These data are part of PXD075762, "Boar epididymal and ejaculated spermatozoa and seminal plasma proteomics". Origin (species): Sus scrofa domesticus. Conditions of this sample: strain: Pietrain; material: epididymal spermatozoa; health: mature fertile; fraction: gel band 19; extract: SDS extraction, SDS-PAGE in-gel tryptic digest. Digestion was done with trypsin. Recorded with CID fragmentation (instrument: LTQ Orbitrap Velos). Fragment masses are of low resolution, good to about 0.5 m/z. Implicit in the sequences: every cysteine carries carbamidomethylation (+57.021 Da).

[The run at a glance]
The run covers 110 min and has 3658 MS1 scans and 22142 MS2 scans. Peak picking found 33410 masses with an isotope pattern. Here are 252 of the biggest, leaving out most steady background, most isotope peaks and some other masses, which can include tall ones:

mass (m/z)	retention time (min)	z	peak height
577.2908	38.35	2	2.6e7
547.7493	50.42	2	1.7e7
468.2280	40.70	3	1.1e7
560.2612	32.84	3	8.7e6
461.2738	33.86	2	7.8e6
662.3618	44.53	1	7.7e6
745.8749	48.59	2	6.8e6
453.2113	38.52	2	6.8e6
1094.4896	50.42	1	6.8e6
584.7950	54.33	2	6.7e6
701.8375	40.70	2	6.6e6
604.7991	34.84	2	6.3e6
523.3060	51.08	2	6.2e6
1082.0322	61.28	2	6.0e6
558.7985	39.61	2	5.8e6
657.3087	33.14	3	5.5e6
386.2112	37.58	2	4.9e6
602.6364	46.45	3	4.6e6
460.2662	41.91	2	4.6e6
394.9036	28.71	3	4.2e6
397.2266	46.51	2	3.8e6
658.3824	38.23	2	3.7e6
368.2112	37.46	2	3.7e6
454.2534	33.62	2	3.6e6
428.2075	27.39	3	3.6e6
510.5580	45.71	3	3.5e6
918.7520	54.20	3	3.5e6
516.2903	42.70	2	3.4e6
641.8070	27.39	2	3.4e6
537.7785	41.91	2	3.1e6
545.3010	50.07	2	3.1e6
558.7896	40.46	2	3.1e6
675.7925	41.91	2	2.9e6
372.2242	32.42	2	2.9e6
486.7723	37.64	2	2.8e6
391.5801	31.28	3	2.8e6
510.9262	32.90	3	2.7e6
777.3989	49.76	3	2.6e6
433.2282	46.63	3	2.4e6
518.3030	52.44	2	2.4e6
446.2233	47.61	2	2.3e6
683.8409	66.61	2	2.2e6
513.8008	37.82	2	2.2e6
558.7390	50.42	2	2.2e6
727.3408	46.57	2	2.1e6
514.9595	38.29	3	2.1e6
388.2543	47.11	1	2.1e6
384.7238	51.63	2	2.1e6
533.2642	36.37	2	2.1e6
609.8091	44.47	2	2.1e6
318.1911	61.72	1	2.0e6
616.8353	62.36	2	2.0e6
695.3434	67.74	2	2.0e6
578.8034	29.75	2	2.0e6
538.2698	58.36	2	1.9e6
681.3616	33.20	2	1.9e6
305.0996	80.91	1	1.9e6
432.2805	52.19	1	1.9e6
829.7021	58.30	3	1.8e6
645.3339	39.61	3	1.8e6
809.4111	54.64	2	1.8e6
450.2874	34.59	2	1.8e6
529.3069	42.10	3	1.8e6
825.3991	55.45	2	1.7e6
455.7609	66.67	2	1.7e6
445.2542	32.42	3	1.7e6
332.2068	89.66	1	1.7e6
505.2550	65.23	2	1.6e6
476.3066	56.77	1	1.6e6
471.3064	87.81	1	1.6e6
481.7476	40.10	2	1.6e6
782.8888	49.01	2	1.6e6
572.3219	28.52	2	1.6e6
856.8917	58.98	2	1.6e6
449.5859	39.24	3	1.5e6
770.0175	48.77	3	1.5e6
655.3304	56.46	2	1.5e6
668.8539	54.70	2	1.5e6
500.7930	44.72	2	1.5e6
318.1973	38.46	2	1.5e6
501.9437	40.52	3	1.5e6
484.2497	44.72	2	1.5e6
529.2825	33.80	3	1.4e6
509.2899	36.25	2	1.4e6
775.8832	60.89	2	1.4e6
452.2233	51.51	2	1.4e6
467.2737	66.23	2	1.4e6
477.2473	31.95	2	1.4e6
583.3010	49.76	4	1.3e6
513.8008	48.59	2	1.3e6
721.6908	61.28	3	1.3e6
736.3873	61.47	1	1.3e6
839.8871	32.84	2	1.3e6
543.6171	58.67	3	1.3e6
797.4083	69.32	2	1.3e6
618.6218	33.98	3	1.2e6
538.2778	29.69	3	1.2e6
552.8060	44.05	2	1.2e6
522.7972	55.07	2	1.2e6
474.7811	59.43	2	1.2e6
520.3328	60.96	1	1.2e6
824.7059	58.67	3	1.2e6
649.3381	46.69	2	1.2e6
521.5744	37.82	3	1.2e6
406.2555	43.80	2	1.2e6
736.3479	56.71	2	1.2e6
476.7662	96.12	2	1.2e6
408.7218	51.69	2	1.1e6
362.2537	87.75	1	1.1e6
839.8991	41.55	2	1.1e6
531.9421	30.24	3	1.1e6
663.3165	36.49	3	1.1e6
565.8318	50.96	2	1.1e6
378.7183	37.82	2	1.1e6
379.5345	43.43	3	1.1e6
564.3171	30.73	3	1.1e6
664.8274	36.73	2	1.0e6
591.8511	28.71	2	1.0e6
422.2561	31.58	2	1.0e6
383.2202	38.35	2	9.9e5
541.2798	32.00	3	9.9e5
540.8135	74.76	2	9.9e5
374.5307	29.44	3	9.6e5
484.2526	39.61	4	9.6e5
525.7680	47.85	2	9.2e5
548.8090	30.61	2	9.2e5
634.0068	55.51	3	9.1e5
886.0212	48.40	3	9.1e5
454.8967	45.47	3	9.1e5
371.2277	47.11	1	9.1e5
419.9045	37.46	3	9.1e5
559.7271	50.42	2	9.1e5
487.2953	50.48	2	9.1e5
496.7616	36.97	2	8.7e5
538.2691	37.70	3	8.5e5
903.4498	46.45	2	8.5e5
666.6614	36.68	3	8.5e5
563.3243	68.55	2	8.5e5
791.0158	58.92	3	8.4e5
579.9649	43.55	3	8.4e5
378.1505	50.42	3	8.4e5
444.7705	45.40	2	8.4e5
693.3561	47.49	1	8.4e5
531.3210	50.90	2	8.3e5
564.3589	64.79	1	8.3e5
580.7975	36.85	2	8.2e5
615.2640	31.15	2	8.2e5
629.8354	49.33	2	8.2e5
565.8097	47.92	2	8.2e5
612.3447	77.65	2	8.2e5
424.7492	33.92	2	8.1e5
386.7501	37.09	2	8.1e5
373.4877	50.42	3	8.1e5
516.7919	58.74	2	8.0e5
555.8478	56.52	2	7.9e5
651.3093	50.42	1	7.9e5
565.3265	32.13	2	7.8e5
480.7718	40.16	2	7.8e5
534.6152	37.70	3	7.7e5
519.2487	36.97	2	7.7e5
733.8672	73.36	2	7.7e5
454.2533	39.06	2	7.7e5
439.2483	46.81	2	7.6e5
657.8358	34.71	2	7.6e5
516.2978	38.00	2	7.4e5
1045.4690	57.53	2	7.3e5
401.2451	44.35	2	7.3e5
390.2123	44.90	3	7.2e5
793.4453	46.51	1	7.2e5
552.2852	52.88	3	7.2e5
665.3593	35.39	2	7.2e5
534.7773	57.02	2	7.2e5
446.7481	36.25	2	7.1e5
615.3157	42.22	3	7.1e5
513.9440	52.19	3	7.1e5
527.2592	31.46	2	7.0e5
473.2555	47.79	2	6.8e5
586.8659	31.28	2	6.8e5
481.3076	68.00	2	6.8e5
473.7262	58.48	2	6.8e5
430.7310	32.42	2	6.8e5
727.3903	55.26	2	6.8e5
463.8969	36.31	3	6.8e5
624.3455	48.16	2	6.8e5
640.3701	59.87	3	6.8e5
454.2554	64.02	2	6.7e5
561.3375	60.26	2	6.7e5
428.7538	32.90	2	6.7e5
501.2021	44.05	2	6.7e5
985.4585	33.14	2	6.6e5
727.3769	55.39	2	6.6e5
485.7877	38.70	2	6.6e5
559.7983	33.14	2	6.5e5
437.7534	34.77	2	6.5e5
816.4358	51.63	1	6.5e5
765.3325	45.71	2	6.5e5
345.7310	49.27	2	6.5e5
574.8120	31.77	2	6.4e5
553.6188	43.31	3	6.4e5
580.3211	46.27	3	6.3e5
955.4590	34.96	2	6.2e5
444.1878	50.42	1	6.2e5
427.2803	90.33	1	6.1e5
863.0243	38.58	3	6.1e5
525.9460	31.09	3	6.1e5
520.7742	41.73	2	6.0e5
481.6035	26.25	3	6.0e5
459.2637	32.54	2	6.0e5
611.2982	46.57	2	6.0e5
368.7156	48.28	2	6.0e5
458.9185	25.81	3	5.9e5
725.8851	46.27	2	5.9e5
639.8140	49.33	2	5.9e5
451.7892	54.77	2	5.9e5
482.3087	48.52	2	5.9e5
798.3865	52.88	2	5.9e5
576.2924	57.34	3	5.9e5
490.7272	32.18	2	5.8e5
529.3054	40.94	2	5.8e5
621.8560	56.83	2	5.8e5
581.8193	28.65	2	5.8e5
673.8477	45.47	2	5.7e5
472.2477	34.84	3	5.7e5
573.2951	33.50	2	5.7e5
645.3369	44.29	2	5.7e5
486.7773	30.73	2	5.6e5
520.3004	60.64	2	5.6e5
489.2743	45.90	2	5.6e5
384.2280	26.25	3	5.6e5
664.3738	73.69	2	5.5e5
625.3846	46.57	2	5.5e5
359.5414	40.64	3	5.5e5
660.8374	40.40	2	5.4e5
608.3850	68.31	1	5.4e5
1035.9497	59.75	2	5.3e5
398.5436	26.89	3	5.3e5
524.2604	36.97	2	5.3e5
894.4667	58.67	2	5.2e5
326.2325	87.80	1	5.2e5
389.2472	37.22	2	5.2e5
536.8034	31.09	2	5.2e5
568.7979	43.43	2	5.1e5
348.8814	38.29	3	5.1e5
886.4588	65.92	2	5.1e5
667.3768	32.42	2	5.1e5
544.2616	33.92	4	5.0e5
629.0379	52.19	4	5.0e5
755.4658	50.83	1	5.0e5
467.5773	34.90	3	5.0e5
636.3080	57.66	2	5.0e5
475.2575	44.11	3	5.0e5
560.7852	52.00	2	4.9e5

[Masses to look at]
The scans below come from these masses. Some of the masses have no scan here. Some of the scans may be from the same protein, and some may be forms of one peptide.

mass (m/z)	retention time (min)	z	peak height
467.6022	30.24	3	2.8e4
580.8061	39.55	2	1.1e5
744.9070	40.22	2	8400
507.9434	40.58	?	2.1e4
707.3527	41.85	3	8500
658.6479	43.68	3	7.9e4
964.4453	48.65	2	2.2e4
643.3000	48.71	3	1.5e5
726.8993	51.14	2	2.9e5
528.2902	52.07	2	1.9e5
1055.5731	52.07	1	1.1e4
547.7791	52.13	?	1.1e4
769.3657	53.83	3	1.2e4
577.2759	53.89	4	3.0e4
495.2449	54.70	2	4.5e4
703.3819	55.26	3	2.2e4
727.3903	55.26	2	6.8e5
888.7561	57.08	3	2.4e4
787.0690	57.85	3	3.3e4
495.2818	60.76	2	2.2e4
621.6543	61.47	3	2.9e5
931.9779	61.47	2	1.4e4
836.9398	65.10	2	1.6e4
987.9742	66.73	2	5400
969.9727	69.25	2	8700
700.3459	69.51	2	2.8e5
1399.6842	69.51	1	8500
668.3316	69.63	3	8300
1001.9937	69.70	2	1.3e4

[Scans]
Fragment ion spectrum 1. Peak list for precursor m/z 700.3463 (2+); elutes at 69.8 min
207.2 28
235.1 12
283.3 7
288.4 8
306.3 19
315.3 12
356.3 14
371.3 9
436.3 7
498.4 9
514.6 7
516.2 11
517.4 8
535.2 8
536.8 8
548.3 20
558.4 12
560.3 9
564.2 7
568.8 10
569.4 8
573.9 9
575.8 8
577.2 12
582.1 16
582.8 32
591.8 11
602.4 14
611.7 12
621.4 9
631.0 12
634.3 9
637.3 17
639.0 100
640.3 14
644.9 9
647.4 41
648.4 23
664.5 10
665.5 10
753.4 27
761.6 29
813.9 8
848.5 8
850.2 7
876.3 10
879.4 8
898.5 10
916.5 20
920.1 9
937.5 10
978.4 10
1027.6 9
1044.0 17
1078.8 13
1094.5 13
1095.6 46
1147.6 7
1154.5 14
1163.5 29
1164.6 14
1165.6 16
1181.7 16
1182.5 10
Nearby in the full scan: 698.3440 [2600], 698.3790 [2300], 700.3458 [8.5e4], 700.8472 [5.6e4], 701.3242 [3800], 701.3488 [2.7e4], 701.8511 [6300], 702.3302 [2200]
Annotation: y6 (639.0) | b5 (647.4) | b10-H2O (1163.5) | b6 (761.6) | y7 (753.4) | b5 M+1 (648.4) | y8 (916.5) | y3 (306.3) | b10 (1181.7) | y10-H2O (1154.5) | b3 (356.3) | b9 (1094.5) | y8-H2O (898.5) | b8-NH3 (978.4) | b10 M+1 (1182.5) | y6-H2O (621.4) | b7 (848.5) | y5-NH3 (535.2) | y3-H2O (288.4)
What it could be:
1) NIQQYNSFVSLS, 99%
Source protein: cAMP-dependent protein kinase type I-alpha regulatory subunit (PRKAR1A, P07802)

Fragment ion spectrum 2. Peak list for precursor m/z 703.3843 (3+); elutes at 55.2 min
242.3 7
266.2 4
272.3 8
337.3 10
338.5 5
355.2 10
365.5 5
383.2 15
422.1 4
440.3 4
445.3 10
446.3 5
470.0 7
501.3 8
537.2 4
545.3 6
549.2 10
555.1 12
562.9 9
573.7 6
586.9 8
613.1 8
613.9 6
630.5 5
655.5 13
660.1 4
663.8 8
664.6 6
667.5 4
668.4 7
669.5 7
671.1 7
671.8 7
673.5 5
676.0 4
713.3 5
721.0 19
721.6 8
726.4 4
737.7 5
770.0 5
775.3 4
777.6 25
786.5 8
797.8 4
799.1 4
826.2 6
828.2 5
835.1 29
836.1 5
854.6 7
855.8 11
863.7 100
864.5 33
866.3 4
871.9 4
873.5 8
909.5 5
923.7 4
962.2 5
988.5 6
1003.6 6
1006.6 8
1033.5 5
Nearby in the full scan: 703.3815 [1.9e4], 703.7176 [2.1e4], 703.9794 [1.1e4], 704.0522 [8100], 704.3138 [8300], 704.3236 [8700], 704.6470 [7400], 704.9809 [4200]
Annotation: y16²⁺ (863.7) | y15²⁺ (835.1) | y14²⁺ (777.6) | y13²⁺ (721.0) | b4 (383.2) | b6 (555.1) | a4 (355.2) | y4 (445.3) | y6²⁺ (337.3) | y10²⁺ (549.2) | y7 (786.5) | y11²⁺ (613.1) | y12²⁺ (663.8) | b7 (668.4) | y6 (673.5) | b6-H2O (537.2) | b5 (440.3)
What it could be:
1) [Gln->pyro-Glu]-QATVGDINTERPGILDLKGK, 99%
Source protein: Acyl-CoA-binding protein (DBI, P12026)

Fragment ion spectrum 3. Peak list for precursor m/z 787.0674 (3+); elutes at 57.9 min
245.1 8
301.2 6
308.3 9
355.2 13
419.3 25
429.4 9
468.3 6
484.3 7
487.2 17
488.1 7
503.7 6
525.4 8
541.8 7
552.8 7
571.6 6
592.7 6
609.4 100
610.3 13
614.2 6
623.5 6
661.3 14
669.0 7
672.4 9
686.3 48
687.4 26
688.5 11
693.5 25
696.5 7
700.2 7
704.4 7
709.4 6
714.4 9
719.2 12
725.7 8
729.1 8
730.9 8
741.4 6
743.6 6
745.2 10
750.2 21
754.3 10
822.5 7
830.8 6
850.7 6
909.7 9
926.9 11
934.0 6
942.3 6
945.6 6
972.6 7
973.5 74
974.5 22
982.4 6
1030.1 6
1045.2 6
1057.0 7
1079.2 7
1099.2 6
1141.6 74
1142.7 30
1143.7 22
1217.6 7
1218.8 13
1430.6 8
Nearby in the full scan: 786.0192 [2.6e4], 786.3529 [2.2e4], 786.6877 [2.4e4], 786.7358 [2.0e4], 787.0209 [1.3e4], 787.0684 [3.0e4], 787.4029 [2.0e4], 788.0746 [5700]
Annotation: y12²⁺ (609.4) | y10 or b8 (973.5) | b10 (1141.6) | b10 M+1 (1142.7) | y14²⁺ or b12²⁺ (693.5) | b8²⁺ or y10²⁺ (487.2) | b5 (672.4) | b4 (525.4) | y12 (1217.6) | b20²⁺ (1057.0)
What it could be:
1) KLWPFVSDPAPM[Oxidation]PSSQAAVSAR isolated at M+1, 60%
Source protein: Syntaxin-binding protein 1 (A0A480K7E6), if the peptide is right

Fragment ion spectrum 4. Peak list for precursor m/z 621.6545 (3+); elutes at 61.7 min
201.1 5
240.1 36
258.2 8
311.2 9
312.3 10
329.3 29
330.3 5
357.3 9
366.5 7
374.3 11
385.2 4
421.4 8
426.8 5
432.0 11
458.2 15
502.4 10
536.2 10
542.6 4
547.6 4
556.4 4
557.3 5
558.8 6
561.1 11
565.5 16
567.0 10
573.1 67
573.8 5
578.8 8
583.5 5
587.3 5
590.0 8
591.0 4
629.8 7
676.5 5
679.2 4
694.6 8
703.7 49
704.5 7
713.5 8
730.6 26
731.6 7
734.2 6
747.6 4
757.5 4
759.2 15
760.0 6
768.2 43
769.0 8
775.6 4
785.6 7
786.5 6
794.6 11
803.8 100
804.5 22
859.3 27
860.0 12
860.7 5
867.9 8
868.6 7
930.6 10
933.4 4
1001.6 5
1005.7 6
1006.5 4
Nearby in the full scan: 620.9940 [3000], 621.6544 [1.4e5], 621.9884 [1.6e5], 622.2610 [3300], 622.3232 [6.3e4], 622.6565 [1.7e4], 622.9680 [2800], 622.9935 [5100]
Annotation: y14²⁺ (803.8) | b15³⁺ (573.1) | y12²⁺ (703.7) | y13²⁺ (768.2) | b2-H2O (240.1) | b3 (329.3) | b15²⁺ (859.3) | y6 (730.6) | y10²⁺ (565.5) | b4 (458.2) | y13-H2O²⁺ (759.2) | y3 (374.3) | b7²⁺ (432.0) | b3-NH3 (312.3) | y14³⁺ (536.2) | y4 (502.4) | y8 (930.6) | b3-H2O or y8³⁺ (311.2) | y3-NH3 (357.3) | b2 (258.2) | y15²⁺ (867.9) | y6-NH3 (713.5) | y6 M+1 (731.6) | y5-H2O (583.5) | y9 (1001.6) | b5-H2O (587.3) | b8 (933.4)
What it could be:
1) [Acetyl]-SQAEFEKAAEEVKNLK, 99%
Source protein: Acyl-CoA-binding protein (DBI, P12026)

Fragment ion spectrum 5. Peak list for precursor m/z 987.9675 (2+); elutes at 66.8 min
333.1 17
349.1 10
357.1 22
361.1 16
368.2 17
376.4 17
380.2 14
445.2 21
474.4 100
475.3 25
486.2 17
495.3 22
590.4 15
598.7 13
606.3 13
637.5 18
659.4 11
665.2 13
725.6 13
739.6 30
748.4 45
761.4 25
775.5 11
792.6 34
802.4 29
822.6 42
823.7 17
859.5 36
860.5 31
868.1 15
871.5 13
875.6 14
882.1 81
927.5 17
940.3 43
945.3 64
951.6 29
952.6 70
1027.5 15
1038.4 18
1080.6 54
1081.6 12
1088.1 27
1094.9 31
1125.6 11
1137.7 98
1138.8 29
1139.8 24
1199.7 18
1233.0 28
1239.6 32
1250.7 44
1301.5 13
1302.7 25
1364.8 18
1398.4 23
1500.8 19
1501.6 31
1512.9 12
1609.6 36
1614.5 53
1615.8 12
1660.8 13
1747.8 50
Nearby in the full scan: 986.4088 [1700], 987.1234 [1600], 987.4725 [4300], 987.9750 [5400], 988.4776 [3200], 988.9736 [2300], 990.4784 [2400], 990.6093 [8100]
Annotation: y3 (474.4) | y9 (1137.7) | y14²⁺ (882.1) | y8 (1080.6) | y10 (1250.7) | y6 (822.6) | y7 (951.6) | y9 M+1 (1138.8) | y3 M+1 (475.3) | y4 (637.5) | y6 M+1 (823.7) | b3 (376.4) | y8 M+1 (1081.6) | y12 (1512.9) | a10 (1125.6)
What it could be:
1) VLYSN[Deamidated]M[Oxidation]LGEENAYLWR, 98%
Source protein: Solute carrier family 25 member 3 (SLC25A3, A0A287BGP7)

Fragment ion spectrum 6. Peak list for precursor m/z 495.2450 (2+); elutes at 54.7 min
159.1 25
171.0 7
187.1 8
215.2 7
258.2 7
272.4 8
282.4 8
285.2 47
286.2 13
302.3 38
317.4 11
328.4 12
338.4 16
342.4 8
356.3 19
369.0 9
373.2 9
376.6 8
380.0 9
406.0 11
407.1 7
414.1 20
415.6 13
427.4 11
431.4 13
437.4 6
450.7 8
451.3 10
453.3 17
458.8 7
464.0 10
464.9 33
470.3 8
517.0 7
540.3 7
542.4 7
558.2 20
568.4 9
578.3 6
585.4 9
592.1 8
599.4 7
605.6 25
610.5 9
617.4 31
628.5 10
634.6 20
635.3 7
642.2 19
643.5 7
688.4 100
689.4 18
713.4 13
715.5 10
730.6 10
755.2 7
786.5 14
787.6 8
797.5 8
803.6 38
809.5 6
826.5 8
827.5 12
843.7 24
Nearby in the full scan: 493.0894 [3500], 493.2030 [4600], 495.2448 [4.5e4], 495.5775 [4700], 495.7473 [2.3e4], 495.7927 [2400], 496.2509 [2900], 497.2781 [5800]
Annotation: y6 (688.4) | b2 (302.3) | y7 (803.6) | y5 (617.4) | b7 (843.7) | y6 M+1 (689.4) | y7-NH3 (786.5) | y4 (431.4) | b6-NH3 (713.4) | y3 (317.4) | b3 (373.2) | y7-NH3 M+1 (787.6) | b7-NH3 (826.5)
What it could be:
1) WDAWNGLK, 99%
Source protein: Acyl-CoA-binding protein (DBI, P12026)

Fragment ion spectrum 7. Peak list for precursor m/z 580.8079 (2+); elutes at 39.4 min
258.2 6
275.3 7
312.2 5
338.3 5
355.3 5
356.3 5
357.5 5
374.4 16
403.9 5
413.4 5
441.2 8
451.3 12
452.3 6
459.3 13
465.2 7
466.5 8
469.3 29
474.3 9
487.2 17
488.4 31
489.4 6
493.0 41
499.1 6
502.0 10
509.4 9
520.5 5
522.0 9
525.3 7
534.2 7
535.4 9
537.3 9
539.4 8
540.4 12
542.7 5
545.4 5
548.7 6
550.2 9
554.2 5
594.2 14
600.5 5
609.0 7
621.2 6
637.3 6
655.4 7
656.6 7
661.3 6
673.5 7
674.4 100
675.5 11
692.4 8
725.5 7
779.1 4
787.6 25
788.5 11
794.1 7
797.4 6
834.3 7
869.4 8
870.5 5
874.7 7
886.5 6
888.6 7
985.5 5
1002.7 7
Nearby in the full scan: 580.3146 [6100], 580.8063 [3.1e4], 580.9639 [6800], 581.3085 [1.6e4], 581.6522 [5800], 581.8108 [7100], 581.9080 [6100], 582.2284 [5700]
Annotation: y5 (674.4) | y8-H2O²⁺ (493.0) | y4 (488.4) | b5-H2O (469.3) | y6 or b7 (787.6) | b5 (487.2) | y3 or b4 (374.4) | a5 (459.3) | y5 M+1 (675.5) | y8²⁺ (502.0) | y9²⁺ (537.3) | b6-H2O (655.4) | y8 (1002.7) | y7 (888.6) | b6 (673.5) | y2 (275.3) | y4 M+1 (489.4) | b8 (886.5) | y2-NH3 (258.2)
What it could be:
1) SANTLWNVQK, 99%
Source protein: L-lactate dehydrogenase C chain (LDHC, Q9TSX5)

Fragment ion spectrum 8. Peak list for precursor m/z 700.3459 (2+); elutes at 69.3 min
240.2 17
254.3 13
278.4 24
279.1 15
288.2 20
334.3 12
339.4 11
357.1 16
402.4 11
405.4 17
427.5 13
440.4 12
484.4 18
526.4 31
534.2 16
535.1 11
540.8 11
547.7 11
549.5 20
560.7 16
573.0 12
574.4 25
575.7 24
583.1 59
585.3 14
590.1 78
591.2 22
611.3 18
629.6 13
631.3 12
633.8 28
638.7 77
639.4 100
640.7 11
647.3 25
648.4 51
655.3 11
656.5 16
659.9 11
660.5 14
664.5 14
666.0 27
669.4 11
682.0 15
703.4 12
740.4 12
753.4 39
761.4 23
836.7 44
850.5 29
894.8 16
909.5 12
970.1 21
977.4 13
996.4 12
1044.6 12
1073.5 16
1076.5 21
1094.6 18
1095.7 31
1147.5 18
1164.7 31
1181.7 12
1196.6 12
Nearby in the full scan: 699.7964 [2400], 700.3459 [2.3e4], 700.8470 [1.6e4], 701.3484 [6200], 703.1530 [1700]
The same precursor as scan 1. Recurring here: scan 1's b5, b6, b9, b10, y6 and y7.
Annotation: y6 (639.4) | y7 (753.4) | b5 (647.3) | b6 (761.4) | b9-H2O (1076.5) | y3-H2O (288.2) | b9 (1094.6) | b4 (484.4) | y4 (405.4) | y9 (1044.6) | b10 (1181.7)
What it could be:
1) NIQQYNSFVSLS, 99%
Source protein: cAMP-dependent protein kinase type I-alpha regulatory subunit (PRKAR1A, P07802)

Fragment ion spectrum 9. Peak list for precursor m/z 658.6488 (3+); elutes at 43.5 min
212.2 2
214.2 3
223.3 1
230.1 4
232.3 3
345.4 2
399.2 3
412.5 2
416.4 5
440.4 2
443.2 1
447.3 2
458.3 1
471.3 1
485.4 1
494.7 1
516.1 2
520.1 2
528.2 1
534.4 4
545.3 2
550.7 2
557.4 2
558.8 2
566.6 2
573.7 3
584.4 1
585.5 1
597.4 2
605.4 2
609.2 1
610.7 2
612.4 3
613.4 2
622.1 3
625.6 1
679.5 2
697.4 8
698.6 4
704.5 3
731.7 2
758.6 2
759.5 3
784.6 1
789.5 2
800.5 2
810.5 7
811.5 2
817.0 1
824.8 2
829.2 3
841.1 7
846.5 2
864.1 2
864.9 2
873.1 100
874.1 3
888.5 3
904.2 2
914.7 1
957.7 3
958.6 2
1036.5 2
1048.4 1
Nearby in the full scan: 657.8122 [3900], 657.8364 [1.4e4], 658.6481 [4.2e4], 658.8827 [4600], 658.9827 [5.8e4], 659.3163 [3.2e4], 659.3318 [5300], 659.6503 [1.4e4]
Annotation: y14²⁺ (873.1) | y5 (697.4) | y6 (810.5) | y4 (534.4) | y5 M+1 (698.6) | y7 (957.7) | y5-H2O (679.5) | y11²⁺ (731.7) | y7 M+1 (958.6) | y6 M+1 (811.5)
What it could be:
1) TKPADDEM[Oxidation]LFIYSHYK, 99%
Source protein: Acyl-CoA-binding protein (DBI, P12026)

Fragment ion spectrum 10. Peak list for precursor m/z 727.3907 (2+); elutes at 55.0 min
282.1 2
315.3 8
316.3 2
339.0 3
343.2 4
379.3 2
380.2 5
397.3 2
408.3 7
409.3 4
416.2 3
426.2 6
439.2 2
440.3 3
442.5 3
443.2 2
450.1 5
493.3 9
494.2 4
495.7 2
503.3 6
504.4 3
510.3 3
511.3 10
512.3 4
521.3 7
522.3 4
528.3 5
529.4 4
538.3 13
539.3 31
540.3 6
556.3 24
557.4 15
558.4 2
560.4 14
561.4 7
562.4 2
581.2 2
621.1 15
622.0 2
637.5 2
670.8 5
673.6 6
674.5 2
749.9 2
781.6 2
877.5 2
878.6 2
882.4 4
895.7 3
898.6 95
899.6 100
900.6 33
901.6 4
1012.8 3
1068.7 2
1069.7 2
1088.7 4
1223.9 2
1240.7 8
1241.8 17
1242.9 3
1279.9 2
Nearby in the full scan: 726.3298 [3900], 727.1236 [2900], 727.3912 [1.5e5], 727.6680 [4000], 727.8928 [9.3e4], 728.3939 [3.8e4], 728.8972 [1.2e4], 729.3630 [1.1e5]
Annotation: y8 (898.6) | b6-NH3 (539.3) | b6 (556.3) | y12²⁺ (621.1) | y5 (560.4) | b6-H2O (538.3) | y12 (1240.7) | y5 M+1 (561.4) | b6-NH3 M+1 (540.3) | b5-NH3 (426.2) | y6 (673.6) | y4 (503.3) | a6 (528.3) | y3 (416.2) | y10 (1068.7) | b9-NH3 (877.5) | b5 (443.2) | y6 M+1 (674.5) | b8 (781.6)
What it could be:
1) NVN[Deamidated]GGIPQLGSLQR, 98%
Source protein: Hyaluronidase (SPAM1, A0A8D0XRK2)

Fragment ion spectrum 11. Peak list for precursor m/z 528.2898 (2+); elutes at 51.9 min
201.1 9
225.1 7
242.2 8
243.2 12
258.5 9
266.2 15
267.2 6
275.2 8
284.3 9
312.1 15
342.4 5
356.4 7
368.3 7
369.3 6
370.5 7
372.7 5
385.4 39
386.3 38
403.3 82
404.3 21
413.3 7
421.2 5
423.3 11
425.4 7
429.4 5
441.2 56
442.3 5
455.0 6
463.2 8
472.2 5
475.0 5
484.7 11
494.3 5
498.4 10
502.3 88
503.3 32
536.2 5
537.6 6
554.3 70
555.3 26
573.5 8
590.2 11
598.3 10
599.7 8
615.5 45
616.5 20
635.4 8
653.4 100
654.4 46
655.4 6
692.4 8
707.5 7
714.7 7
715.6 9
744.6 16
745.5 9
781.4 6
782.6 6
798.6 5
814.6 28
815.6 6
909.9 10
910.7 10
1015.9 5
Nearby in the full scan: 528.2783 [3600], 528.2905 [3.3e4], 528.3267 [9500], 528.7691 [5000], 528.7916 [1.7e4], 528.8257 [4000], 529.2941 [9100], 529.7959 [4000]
Annotation: b6 (653.4) | y4 (502.3) | y3 (403.3) | b5 (554.3) | b4 (441.2) | b6 M+1 (654.4) | y5 (615.5) | y3-H2O (385.4) | y4 M+1 (503.3) | b5 M+1 (555.3) | y3 M+1 (404.3) | y5 M+1 (616.5) | y6 (744.6) | b3 (312.1) | b4-H2O (423.3) | y5-NH3 (598.3) | a3 (284.3) | y6 M+1 (745.5) | y2 (275.2) | b6-H2O (635.4) | a4 (413.3) | b7 (781.4) | y6²⁺ (372.7) | y7²⁺ (429.4) | b5-H2O (536.2) | b4 M+1 (442.3)
What it could be:
1) [Gln->pyro-Glu]-QSIELVQQK, 99%
Source protein: Hyaluronidase (SPAM1, A0A8D0XRK2)

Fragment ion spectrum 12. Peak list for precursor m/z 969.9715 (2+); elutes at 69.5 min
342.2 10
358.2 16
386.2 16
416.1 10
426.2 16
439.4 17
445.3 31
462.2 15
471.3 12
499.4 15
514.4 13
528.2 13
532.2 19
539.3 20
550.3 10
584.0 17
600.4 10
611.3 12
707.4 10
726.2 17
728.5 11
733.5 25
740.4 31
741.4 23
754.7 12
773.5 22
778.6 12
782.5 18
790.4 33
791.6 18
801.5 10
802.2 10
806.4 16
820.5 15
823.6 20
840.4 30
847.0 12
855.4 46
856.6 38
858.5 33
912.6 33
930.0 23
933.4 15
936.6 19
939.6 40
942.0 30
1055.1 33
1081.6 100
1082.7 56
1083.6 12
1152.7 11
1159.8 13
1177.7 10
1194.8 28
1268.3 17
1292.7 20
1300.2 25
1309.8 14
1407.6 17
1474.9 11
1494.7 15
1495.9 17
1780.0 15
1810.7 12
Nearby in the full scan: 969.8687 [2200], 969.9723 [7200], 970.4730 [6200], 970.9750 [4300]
Annotation: y10 (1081.6) | y10 M+1 (1082.7) | y8 (855.4) | b7 (858.5) | y14²⁺ (790.4) | y4 (445.3) | y7 (740.4) | b7-H2O (840.4) | y11 (1194.8) | y5 (532.2) | b12 (1407.6) | b4-H2O (439.4) | y3 (358.2) | b13 (1494.7) | y5-H2O (514.4) | b5-NH3 (600.4) | y11-NH3 (1177.7) | b3-H2O (342.2)
What it could be:
1) [Gln->pyro-Glu]-QFTPCQLLIDHASSPNK, 99%
Source protein: Trifunctional enzyme subunit alpha, mitochondrial (HADHA, Q29554)

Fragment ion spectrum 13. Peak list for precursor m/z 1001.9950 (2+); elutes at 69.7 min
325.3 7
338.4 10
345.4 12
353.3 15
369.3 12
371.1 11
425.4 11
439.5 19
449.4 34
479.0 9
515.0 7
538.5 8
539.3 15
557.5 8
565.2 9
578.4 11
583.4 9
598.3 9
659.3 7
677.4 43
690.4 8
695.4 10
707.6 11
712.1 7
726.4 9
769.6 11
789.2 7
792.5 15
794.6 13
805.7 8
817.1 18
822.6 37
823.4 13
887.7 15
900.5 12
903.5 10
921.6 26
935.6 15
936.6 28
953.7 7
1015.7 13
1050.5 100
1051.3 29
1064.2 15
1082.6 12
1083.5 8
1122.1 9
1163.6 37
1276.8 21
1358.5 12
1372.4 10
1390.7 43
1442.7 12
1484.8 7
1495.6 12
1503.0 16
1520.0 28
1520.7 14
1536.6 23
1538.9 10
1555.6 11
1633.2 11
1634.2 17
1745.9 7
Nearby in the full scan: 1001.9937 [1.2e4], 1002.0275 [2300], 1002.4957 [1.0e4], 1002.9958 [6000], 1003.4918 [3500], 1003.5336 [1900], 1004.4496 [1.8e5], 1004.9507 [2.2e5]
Annotation: y9 (1050.5) | y6 (677.4) | y12 (1390.7) | y10 (1163.6) | b7-H2O (822.6) | y4 (449.4) | b8-NH3 (936.6) | y8 (921.6) | y11 (1276.8) | y14²⁺ (817.1) | b8-H2O (935.6) | b3-H2O (353.3) | y7 (792.5) | b9 (1082.6) | y8-H2O (903.5) | b9 M+1 (1083.5) | y15 (1745.9) | b8 (953.7)
What it could be:
1) EQLIENLIEEDEVSQSK, 99%
Source protein: L-lactate dehydrogenase C chain (LDHC, Q9TSX5)

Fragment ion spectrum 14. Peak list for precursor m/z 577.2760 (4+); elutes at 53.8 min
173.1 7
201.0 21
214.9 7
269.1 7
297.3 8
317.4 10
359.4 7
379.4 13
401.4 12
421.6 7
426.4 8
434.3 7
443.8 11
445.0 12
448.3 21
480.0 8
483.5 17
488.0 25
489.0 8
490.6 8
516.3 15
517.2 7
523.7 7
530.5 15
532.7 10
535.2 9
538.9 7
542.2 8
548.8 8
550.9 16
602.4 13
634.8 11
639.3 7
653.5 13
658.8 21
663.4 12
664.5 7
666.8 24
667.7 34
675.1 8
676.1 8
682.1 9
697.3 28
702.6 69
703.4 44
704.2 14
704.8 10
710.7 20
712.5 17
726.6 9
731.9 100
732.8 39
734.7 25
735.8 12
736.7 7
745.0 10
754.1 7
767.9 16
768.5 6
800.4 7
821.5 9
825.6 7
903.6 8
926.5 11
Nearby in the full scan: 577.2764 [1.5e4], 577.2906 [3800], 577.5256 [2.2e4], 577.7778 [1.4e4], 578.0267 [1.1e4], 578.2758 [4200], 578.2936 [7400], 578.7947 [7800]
Annotation: y18³⁺ (731.9) | y12²⁺ (702.6) | b12²⁺ (697.3) | b8²⁺ (488.0) | y11²⁺ (666.8) | b2 (201.0) | y4 or b9²⁺ (516.3) | y5 (653.5) | y3 (401.4) | b13-H2O²⁺ (745.0) | y6 (800.4) | a2 (173.1) | b13²⁺ (754.1)
What it could be:
1) LSCRPCEAGM[Oxidation]SQLFHDLLR, 99%
Source protein: Uncharacterized protein (A0A8D1DL90)

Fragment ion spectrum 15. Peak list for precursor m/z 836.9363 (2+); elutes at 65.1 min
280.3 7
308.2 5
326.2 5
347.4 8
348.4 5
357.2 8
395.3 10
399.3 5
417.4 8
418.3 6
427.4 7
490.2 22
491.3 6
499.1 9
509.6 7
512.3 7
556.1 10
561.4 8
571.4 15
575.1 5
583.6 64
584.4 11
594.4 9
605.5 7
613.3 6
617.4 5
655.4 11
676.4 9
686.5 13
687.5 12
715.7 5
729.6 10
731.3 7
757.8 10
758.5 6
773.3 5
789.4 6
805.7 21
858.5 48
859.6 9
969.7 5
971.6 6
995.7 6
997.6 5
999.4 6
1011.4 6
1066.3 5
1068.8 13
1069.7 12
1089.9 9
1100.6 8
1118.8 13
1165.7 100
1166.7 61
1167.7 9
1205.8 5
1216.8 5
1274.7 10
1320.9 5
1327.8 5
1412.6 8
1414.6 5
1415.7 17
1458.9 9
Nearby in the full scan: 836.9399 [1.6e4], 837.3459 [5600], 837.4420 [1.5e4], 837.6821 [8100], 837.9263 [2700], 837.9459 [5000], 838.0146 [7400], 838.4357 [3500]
Annotation: y11 (1165.7) | y11²⁺ (583.6) | y11 M+1 (1166.7) | y8 (858.5) | b4-H2O (490.2) | y5 (571.4) | y10 (1068.8) | y6 (686.5) | a12 (1274.7) | b13 (1458.9) | y8 M+1 (859.6) | y13 (1412.6) | b5 (605.5) | b4-H2O M+1 (491.3) | y9 (971.6) | b9-H2O (969.7)
What it could be:
1) FLSCPPITADSLRPV, 99%
Source protein: Lamin tail domain containing 2 (A0A4X1VZ79)

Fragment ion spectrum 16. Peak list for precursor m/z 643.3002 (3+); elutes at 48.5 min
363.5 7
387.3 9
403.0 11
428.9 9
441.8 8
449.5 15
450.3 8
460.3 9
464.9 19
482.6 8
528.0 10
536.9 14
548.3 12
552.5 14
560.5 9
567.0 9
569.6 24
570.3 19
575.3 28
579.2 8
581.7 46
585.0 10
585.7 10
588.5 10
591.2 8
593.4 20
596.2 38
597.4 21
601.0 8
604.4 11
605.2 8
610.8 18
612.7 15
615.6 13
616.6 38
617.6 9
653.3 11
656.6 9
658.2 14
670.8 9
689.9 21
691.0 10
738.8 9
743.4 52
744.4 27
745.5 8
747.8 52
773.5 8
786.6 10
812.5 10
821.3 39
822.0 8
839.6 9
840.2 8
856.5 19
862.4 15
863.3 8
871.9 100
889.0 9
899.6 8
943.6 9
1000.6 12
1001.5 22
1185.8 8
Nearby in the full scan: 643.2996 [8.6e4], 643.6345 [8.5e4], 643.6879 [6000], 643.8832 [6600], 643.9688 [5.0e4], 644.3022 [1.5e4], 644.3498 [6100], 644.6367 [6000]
Annotation: y6 (743.4) | y13²⁺ (747.8) | y15³⁺ (581.7) | y14²⁺ (821.3) | y5 (596.2) | y6 M+1 (744.4) | y10²⁺ (569.6) | y12²⁺ (689.9) | b11²⁺ (593.4) | b8²⁺ (464.9) | y7 (856.5) | y4 (449.5) | b10²⁺ (536.9) | y9 (1000.6) | y7²⁺ (428.9) | y8 (943.6) | b11 (1185.8) | y5-NH3 (579.2) | b7-H2O (773.5) | y6-H2O²⁺ (363.5)
What it could be:
1) GETM[Oxidation]DLQHGSLFFNTSK, 99%
Source protein: L-lactate dehydrogenase C chain (LDHC, Q9TSX5)

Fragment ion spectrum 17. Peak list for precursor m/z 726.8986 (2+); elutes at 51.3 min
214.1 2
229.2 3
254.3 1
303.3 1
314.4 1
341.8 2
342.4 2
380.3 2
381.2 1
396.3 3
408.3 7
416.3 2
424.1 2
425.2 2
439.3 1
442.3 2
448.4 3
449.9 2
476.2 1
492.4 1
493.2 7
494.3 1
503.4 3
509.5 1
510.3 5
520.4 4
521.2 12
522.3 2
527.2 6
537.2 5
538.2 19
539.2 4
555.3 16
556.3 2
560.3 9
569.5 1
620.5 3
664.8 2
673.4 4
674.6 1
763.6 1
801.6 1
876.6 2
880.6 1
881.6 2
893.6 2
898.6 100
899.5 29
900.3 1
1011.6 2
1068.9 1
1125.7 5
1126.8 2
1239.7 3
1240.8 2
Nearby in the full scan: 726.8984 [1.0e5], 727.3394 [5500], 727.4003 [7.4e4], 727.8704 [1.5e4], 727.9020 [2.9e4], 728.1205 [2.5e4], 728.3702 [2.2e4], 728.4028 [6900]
Against scan 10, this peptide measures about 0.98 Da lighter. The peaks in common include scan 10's y3, y4, y5, y6 and y8.
Annotation: y8 (898.6) | y8 M+1 (899.5) | b6-NH3 (538.2) | b6 (555.3) | y5 (560.3) | a6 (527.2) | y11 (1125.7) | b6-H2O (537.2) | y6 (673.4) | b6-NH3 M+1 (539.2) | y12 (1239.7) | y12²⁺ (620.5) | y4 (503.4) | y11 M+1 (1126.8) | b9-NH3 (876.6) | y8-NH3 (881.6) | b5-NH3 (425.2) | y8²⁺ (449.9) | b6 M+1 (556.3) | b5 (442.3) | y9 (1011.6) | y3 (416.3) | y12 M+1 (1240.8)
What it could be:
1) NVNGGIPQLGSLQR, 99%
Source protein: Hyaluronidase (SPAM1, A0A8D0XRK2)

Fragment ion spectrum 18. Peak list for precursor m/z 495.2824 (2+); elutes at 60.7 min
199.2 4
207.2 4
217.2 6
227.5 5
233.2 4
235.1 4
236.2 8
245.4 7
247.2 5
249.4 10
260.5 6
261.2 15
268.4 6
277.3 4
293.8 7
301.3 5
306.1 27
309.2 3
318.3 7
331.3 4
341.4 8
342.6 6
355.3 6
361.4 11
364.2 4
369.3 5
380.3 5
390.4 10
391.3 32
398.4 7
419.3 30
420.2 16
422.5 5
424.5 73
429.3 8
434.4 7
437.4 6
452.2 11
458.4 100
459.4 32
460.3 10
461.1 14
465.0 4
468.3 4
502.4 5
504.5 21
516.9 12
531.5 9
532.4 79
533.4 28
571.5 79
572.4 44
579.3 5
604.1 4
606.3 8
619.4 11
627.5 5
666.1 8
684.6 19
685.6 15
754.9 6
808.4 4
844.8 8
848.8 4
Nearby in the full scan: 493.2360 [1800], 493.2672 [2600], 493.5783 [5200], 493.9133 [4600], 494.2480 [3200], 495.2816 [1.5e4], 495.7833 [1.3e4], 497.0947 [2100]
Annotation: y3 (458.4) | b5 (532.4) | y4 (571.5) | y6²⁺ (424.5) | y3 M+1 (459.4) | b4 (419.3) | b5 M+1 (533.4) | a5 (504.5) | y5 (684.6) | y2 (361.4)
What it could be:
1) AAYILPWR, 99%
Source protein: Coiled-coil domain-containing protein 105 (A0A8D1WS69)

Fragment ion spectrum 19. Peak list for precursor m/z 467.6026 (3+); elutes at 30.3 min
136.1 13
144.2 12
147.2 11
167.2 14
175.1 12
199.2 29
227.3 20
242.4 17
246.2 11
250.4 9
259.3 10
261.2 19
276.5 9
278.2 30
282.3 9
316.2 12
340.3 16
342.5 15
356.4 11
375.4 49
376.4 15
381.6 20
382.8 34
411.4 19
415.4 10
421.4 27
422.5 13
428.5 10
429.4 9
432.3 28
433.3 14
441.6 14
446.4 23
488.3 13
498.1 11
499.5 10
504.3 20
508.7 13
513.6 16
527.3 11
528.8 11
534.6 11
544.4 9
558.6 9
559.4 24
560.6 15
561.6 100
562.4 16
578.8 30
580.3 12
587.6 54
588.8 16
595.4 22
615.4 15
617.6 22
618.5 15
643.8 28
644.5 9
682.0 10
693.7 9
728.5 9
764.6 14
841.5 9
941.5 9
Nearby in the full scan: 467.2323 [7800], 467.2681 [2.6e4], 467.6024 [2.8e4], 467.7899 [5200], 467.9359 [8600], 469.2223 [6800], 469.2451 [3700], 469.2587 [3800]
Annotation: y10²⁺ (587.6) | y3 (375.4) | a2 (199.2) | b7²⁺ (421.4) | y5 (559.4) | y4 (446.4) | b2 (227.3) | b4²⁺ (242.4) | b9²⁺ (513.6) | y3 M+1 (376.4) | y1 (175.1) | y2 (276.5) | b7 (841.5)
What it could be:
1) LLKQDDQLAVTR isolated at M+1, 99%
Source protein: Ciliogenesis-associated TTC17-interacting protein (A0A4X1UIL6)

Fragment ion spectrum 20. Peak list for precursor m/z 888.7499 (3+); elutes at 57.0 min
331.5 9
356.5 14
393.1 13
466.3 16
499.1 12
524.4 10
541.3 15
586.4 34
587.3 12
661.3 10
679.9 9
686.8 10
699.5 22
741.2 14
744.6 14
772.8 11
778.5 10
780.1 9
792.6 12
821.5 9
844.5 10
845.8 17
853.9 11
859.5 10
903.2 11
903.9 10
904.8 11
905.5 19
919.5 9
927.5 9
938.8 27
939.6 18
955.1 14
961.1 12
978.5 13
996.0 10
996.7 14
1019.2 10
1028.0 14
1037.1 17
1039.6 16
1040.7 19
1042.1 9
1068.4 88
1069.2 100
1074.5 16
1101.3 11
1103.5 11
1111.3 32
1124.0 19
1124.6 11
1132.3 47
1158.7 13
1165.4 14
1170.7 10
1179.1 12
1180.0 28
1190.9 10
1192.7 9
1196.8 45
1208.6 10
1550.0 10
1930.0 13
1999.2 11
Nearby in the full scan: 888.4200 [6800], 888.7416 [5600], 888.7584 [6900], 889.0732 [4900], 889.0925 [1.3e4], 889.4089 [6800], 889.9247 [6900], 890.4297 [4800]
Annotation: y20²⁺ (1068.4) | y21²⁺ (1132.3) | y22²⁺ (1196.8) | b6 (586.4) | y17²⁺ (938.8) | y9 (1040.7) | y19²⁺ (1039.6) | y4 (466.3) | b19²⁺ (978.5) | b6 M+1 (587.3) | y16²⁺ (903.2) | y18²⁺ (996.0) | b23²⁺ (1208.6) | b9 (859.5) | b12 (1192.7)
What it could be:
1) TGIEQGSDAGYLSESQKFGELAM[Oxidation]TK isolated at M+1, 65%
2) TGIEQGSDAGYLSESQ[Deamidated]KFGELAM[Oxidation]TK, 15%
Source protein: Trifunctional enzyme subunit alpha, mitochondrial (HADHA, Q29554), if the peptide is right

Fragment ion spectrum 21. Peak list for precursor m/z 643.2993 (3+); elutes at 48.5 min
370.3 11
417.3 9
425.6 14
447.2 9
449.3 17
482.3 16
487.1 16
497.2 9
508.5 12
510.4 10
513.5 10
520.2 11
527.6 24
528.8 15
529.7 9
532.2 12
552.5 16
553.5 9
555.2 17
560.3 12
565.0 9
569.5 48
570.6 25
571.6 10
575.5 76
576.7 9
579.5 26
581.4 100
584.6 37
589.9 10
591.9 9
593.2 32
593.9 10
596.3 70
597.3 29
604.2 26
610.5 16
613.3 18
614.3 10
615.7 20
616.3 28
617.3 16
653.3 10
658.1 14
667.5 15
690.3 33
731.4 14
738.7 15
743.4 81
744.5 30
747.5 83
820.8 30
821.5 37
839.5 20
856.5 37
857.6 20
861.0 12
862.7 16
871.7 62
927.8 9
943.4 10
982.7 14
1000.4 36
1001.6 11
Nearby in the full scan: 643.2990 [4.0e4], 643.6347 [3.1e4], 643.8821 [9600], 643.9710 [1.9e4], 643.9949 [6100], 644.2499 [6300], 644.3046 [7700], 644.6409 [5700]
The same precursor as scan 16 and at about the same time. The peaks in common include scan 16's y6, y7, y8, y9, y10²⁺, y12²⁺, y13²⁺ and y15³⁺.
Annotation: y15³⁺ (581.4) | y13²⁺ (747.5) | y6 (743.4) | y5 (596.3) | y15²⁺ (871.7) | y10²⁺ (569.5) | y7 (856.5) | y9 (1000.4) | y12²⁺ (690.3) | b11²⁺ (593.2) | y14²⁺ (820.8) | y6 M+1 (744.5) | y5 M+1 (597.3) | y7 M+1 (857.6) | y4 (449.3) | b5-H2O (532.2) | y9 M+1 (1001.6) | y8 (943.4)
What it could be:
1) GETM[Oxidation]DLQHGSLFFNTSK, 99%
Source protein: L-lactate dehydrogenase C chain (LDHC, Q9TSX5)

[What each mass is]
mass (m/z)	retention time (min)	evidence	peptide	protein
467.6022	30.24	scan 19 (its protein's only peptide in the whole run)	LLKQDDQLAVTR isolated at M+1	Ciliogenesis-associated TTC17-interacting protein (A0A4X1UIL6) (rests on one peptide)
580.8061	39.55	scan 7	SANTLWNVQK	LDHC
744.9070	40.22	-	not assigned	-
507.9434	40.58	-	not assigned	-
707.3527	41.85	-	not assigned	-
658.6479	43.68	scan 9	TKPADDEM[Oxidation]LFIYSHYK	DBI
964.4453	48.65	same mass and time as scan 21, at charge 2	GETM[Oxidation]DLQHGSLFFNTSK	LDHC
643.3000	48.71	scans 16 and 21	GETM[Oxidation]DLQHGSLFFNTSK	LDHC
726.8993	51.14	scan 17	NVNGGIPQLGSLQR	SPAM1
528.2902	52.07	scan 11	[Gln->pyro-Glu]-QSIELVQQK	SPAM1
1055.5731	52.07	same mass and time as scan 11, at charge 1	[Gln->pyro-Glu]-QSIELVQQK	SPAM1
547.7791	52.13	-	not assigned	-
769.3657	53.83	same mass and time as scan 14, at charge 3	LSCRPCEAGM[Oxidation]SQLFHDLLR	Uncharacterized protein (A0A8D1DL90)
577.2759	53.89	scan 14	LSCRPCEAGM[Oxidation]SQLFHDLLR	Uncharacterized protein (A0A8D1DL90)
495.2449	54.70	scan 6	WDAWNGLK	DBI
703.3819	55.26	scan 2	[Gln->pyro-Glu]-QATVGDINTERPGILDLKGK	DBI
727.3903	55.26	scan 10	NVN[Deamidated]GGIPQLGSLQR	SPAM1
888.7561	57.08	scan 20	TGIEQGSDAGYLSESQKFGELAM[Oxidation]TK isolated at M+1 (uncertain)	HADHA, if the peptide is right
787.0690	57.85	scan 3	KLWPFVSDPAPM[Oxidation]PSSQAAVSAR isolated at M+1 (uncertain)	Syntaxin-binding protein 1 (A0A480K7E6), if the peptide is right
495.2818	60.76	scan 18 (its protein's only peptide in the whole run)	AAYILPWR	Coiled-coil domain-containing protein 105 (A0A8D1WS69) (rests on one peptide)
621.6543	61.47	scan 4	[Acetyl]-SQAEFEKAAEEVKNLK	DBI
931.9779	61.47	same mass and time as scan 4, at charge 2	[Acetyl]-SQAEFEKAAEEVKNLK	DBI
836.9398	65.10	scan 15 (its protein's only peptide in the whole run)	FLSCPPITADSLRPV	Lamin tail domain containing 2 (A0A4X1VZ79) (rests on one peptide)
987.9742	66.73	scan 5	VLYSN[Deamidated]M[Oxidation]LGEENAYLWR	SLC25A3
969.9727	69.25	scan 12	[Gln->pyro-Glu]-QFTPCQLLIDHASSPNK	HADHA
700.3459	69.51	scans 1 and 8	NIQQYNSFVSLS	PRKAR1A
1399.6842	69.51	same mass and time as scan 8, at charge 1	NIQQYNSFVSLS	PRKAR1A
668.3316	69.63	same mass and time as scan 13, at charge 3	EQLIENLIEEDEVSQSK	LDHC
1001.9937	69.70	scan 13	EQLIENLIEEDEVSQSK	LDHC

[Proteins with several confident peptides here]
- Scans 2, 4, 6 and 9: 4 peptides of Acyl-CoA-binding protein (DBI, P12026). These scans cover residues 2-53 and 56-63 of its 87 residues.
- Scans 7, 13, 16 and 21: 3 peptides of L-lactate dehydrogenase C chain (LDHC, Q9TSX5). These scans cover residues 6-22, 60-76 and 319-328 of its 332 residues.
- Scans 10, 11 and 17: 2 peptides of Hyaluronidase (SPAM1, A0A8D0XRK2). These scans cover residues 109-122 and 167-175 of its 493 residues.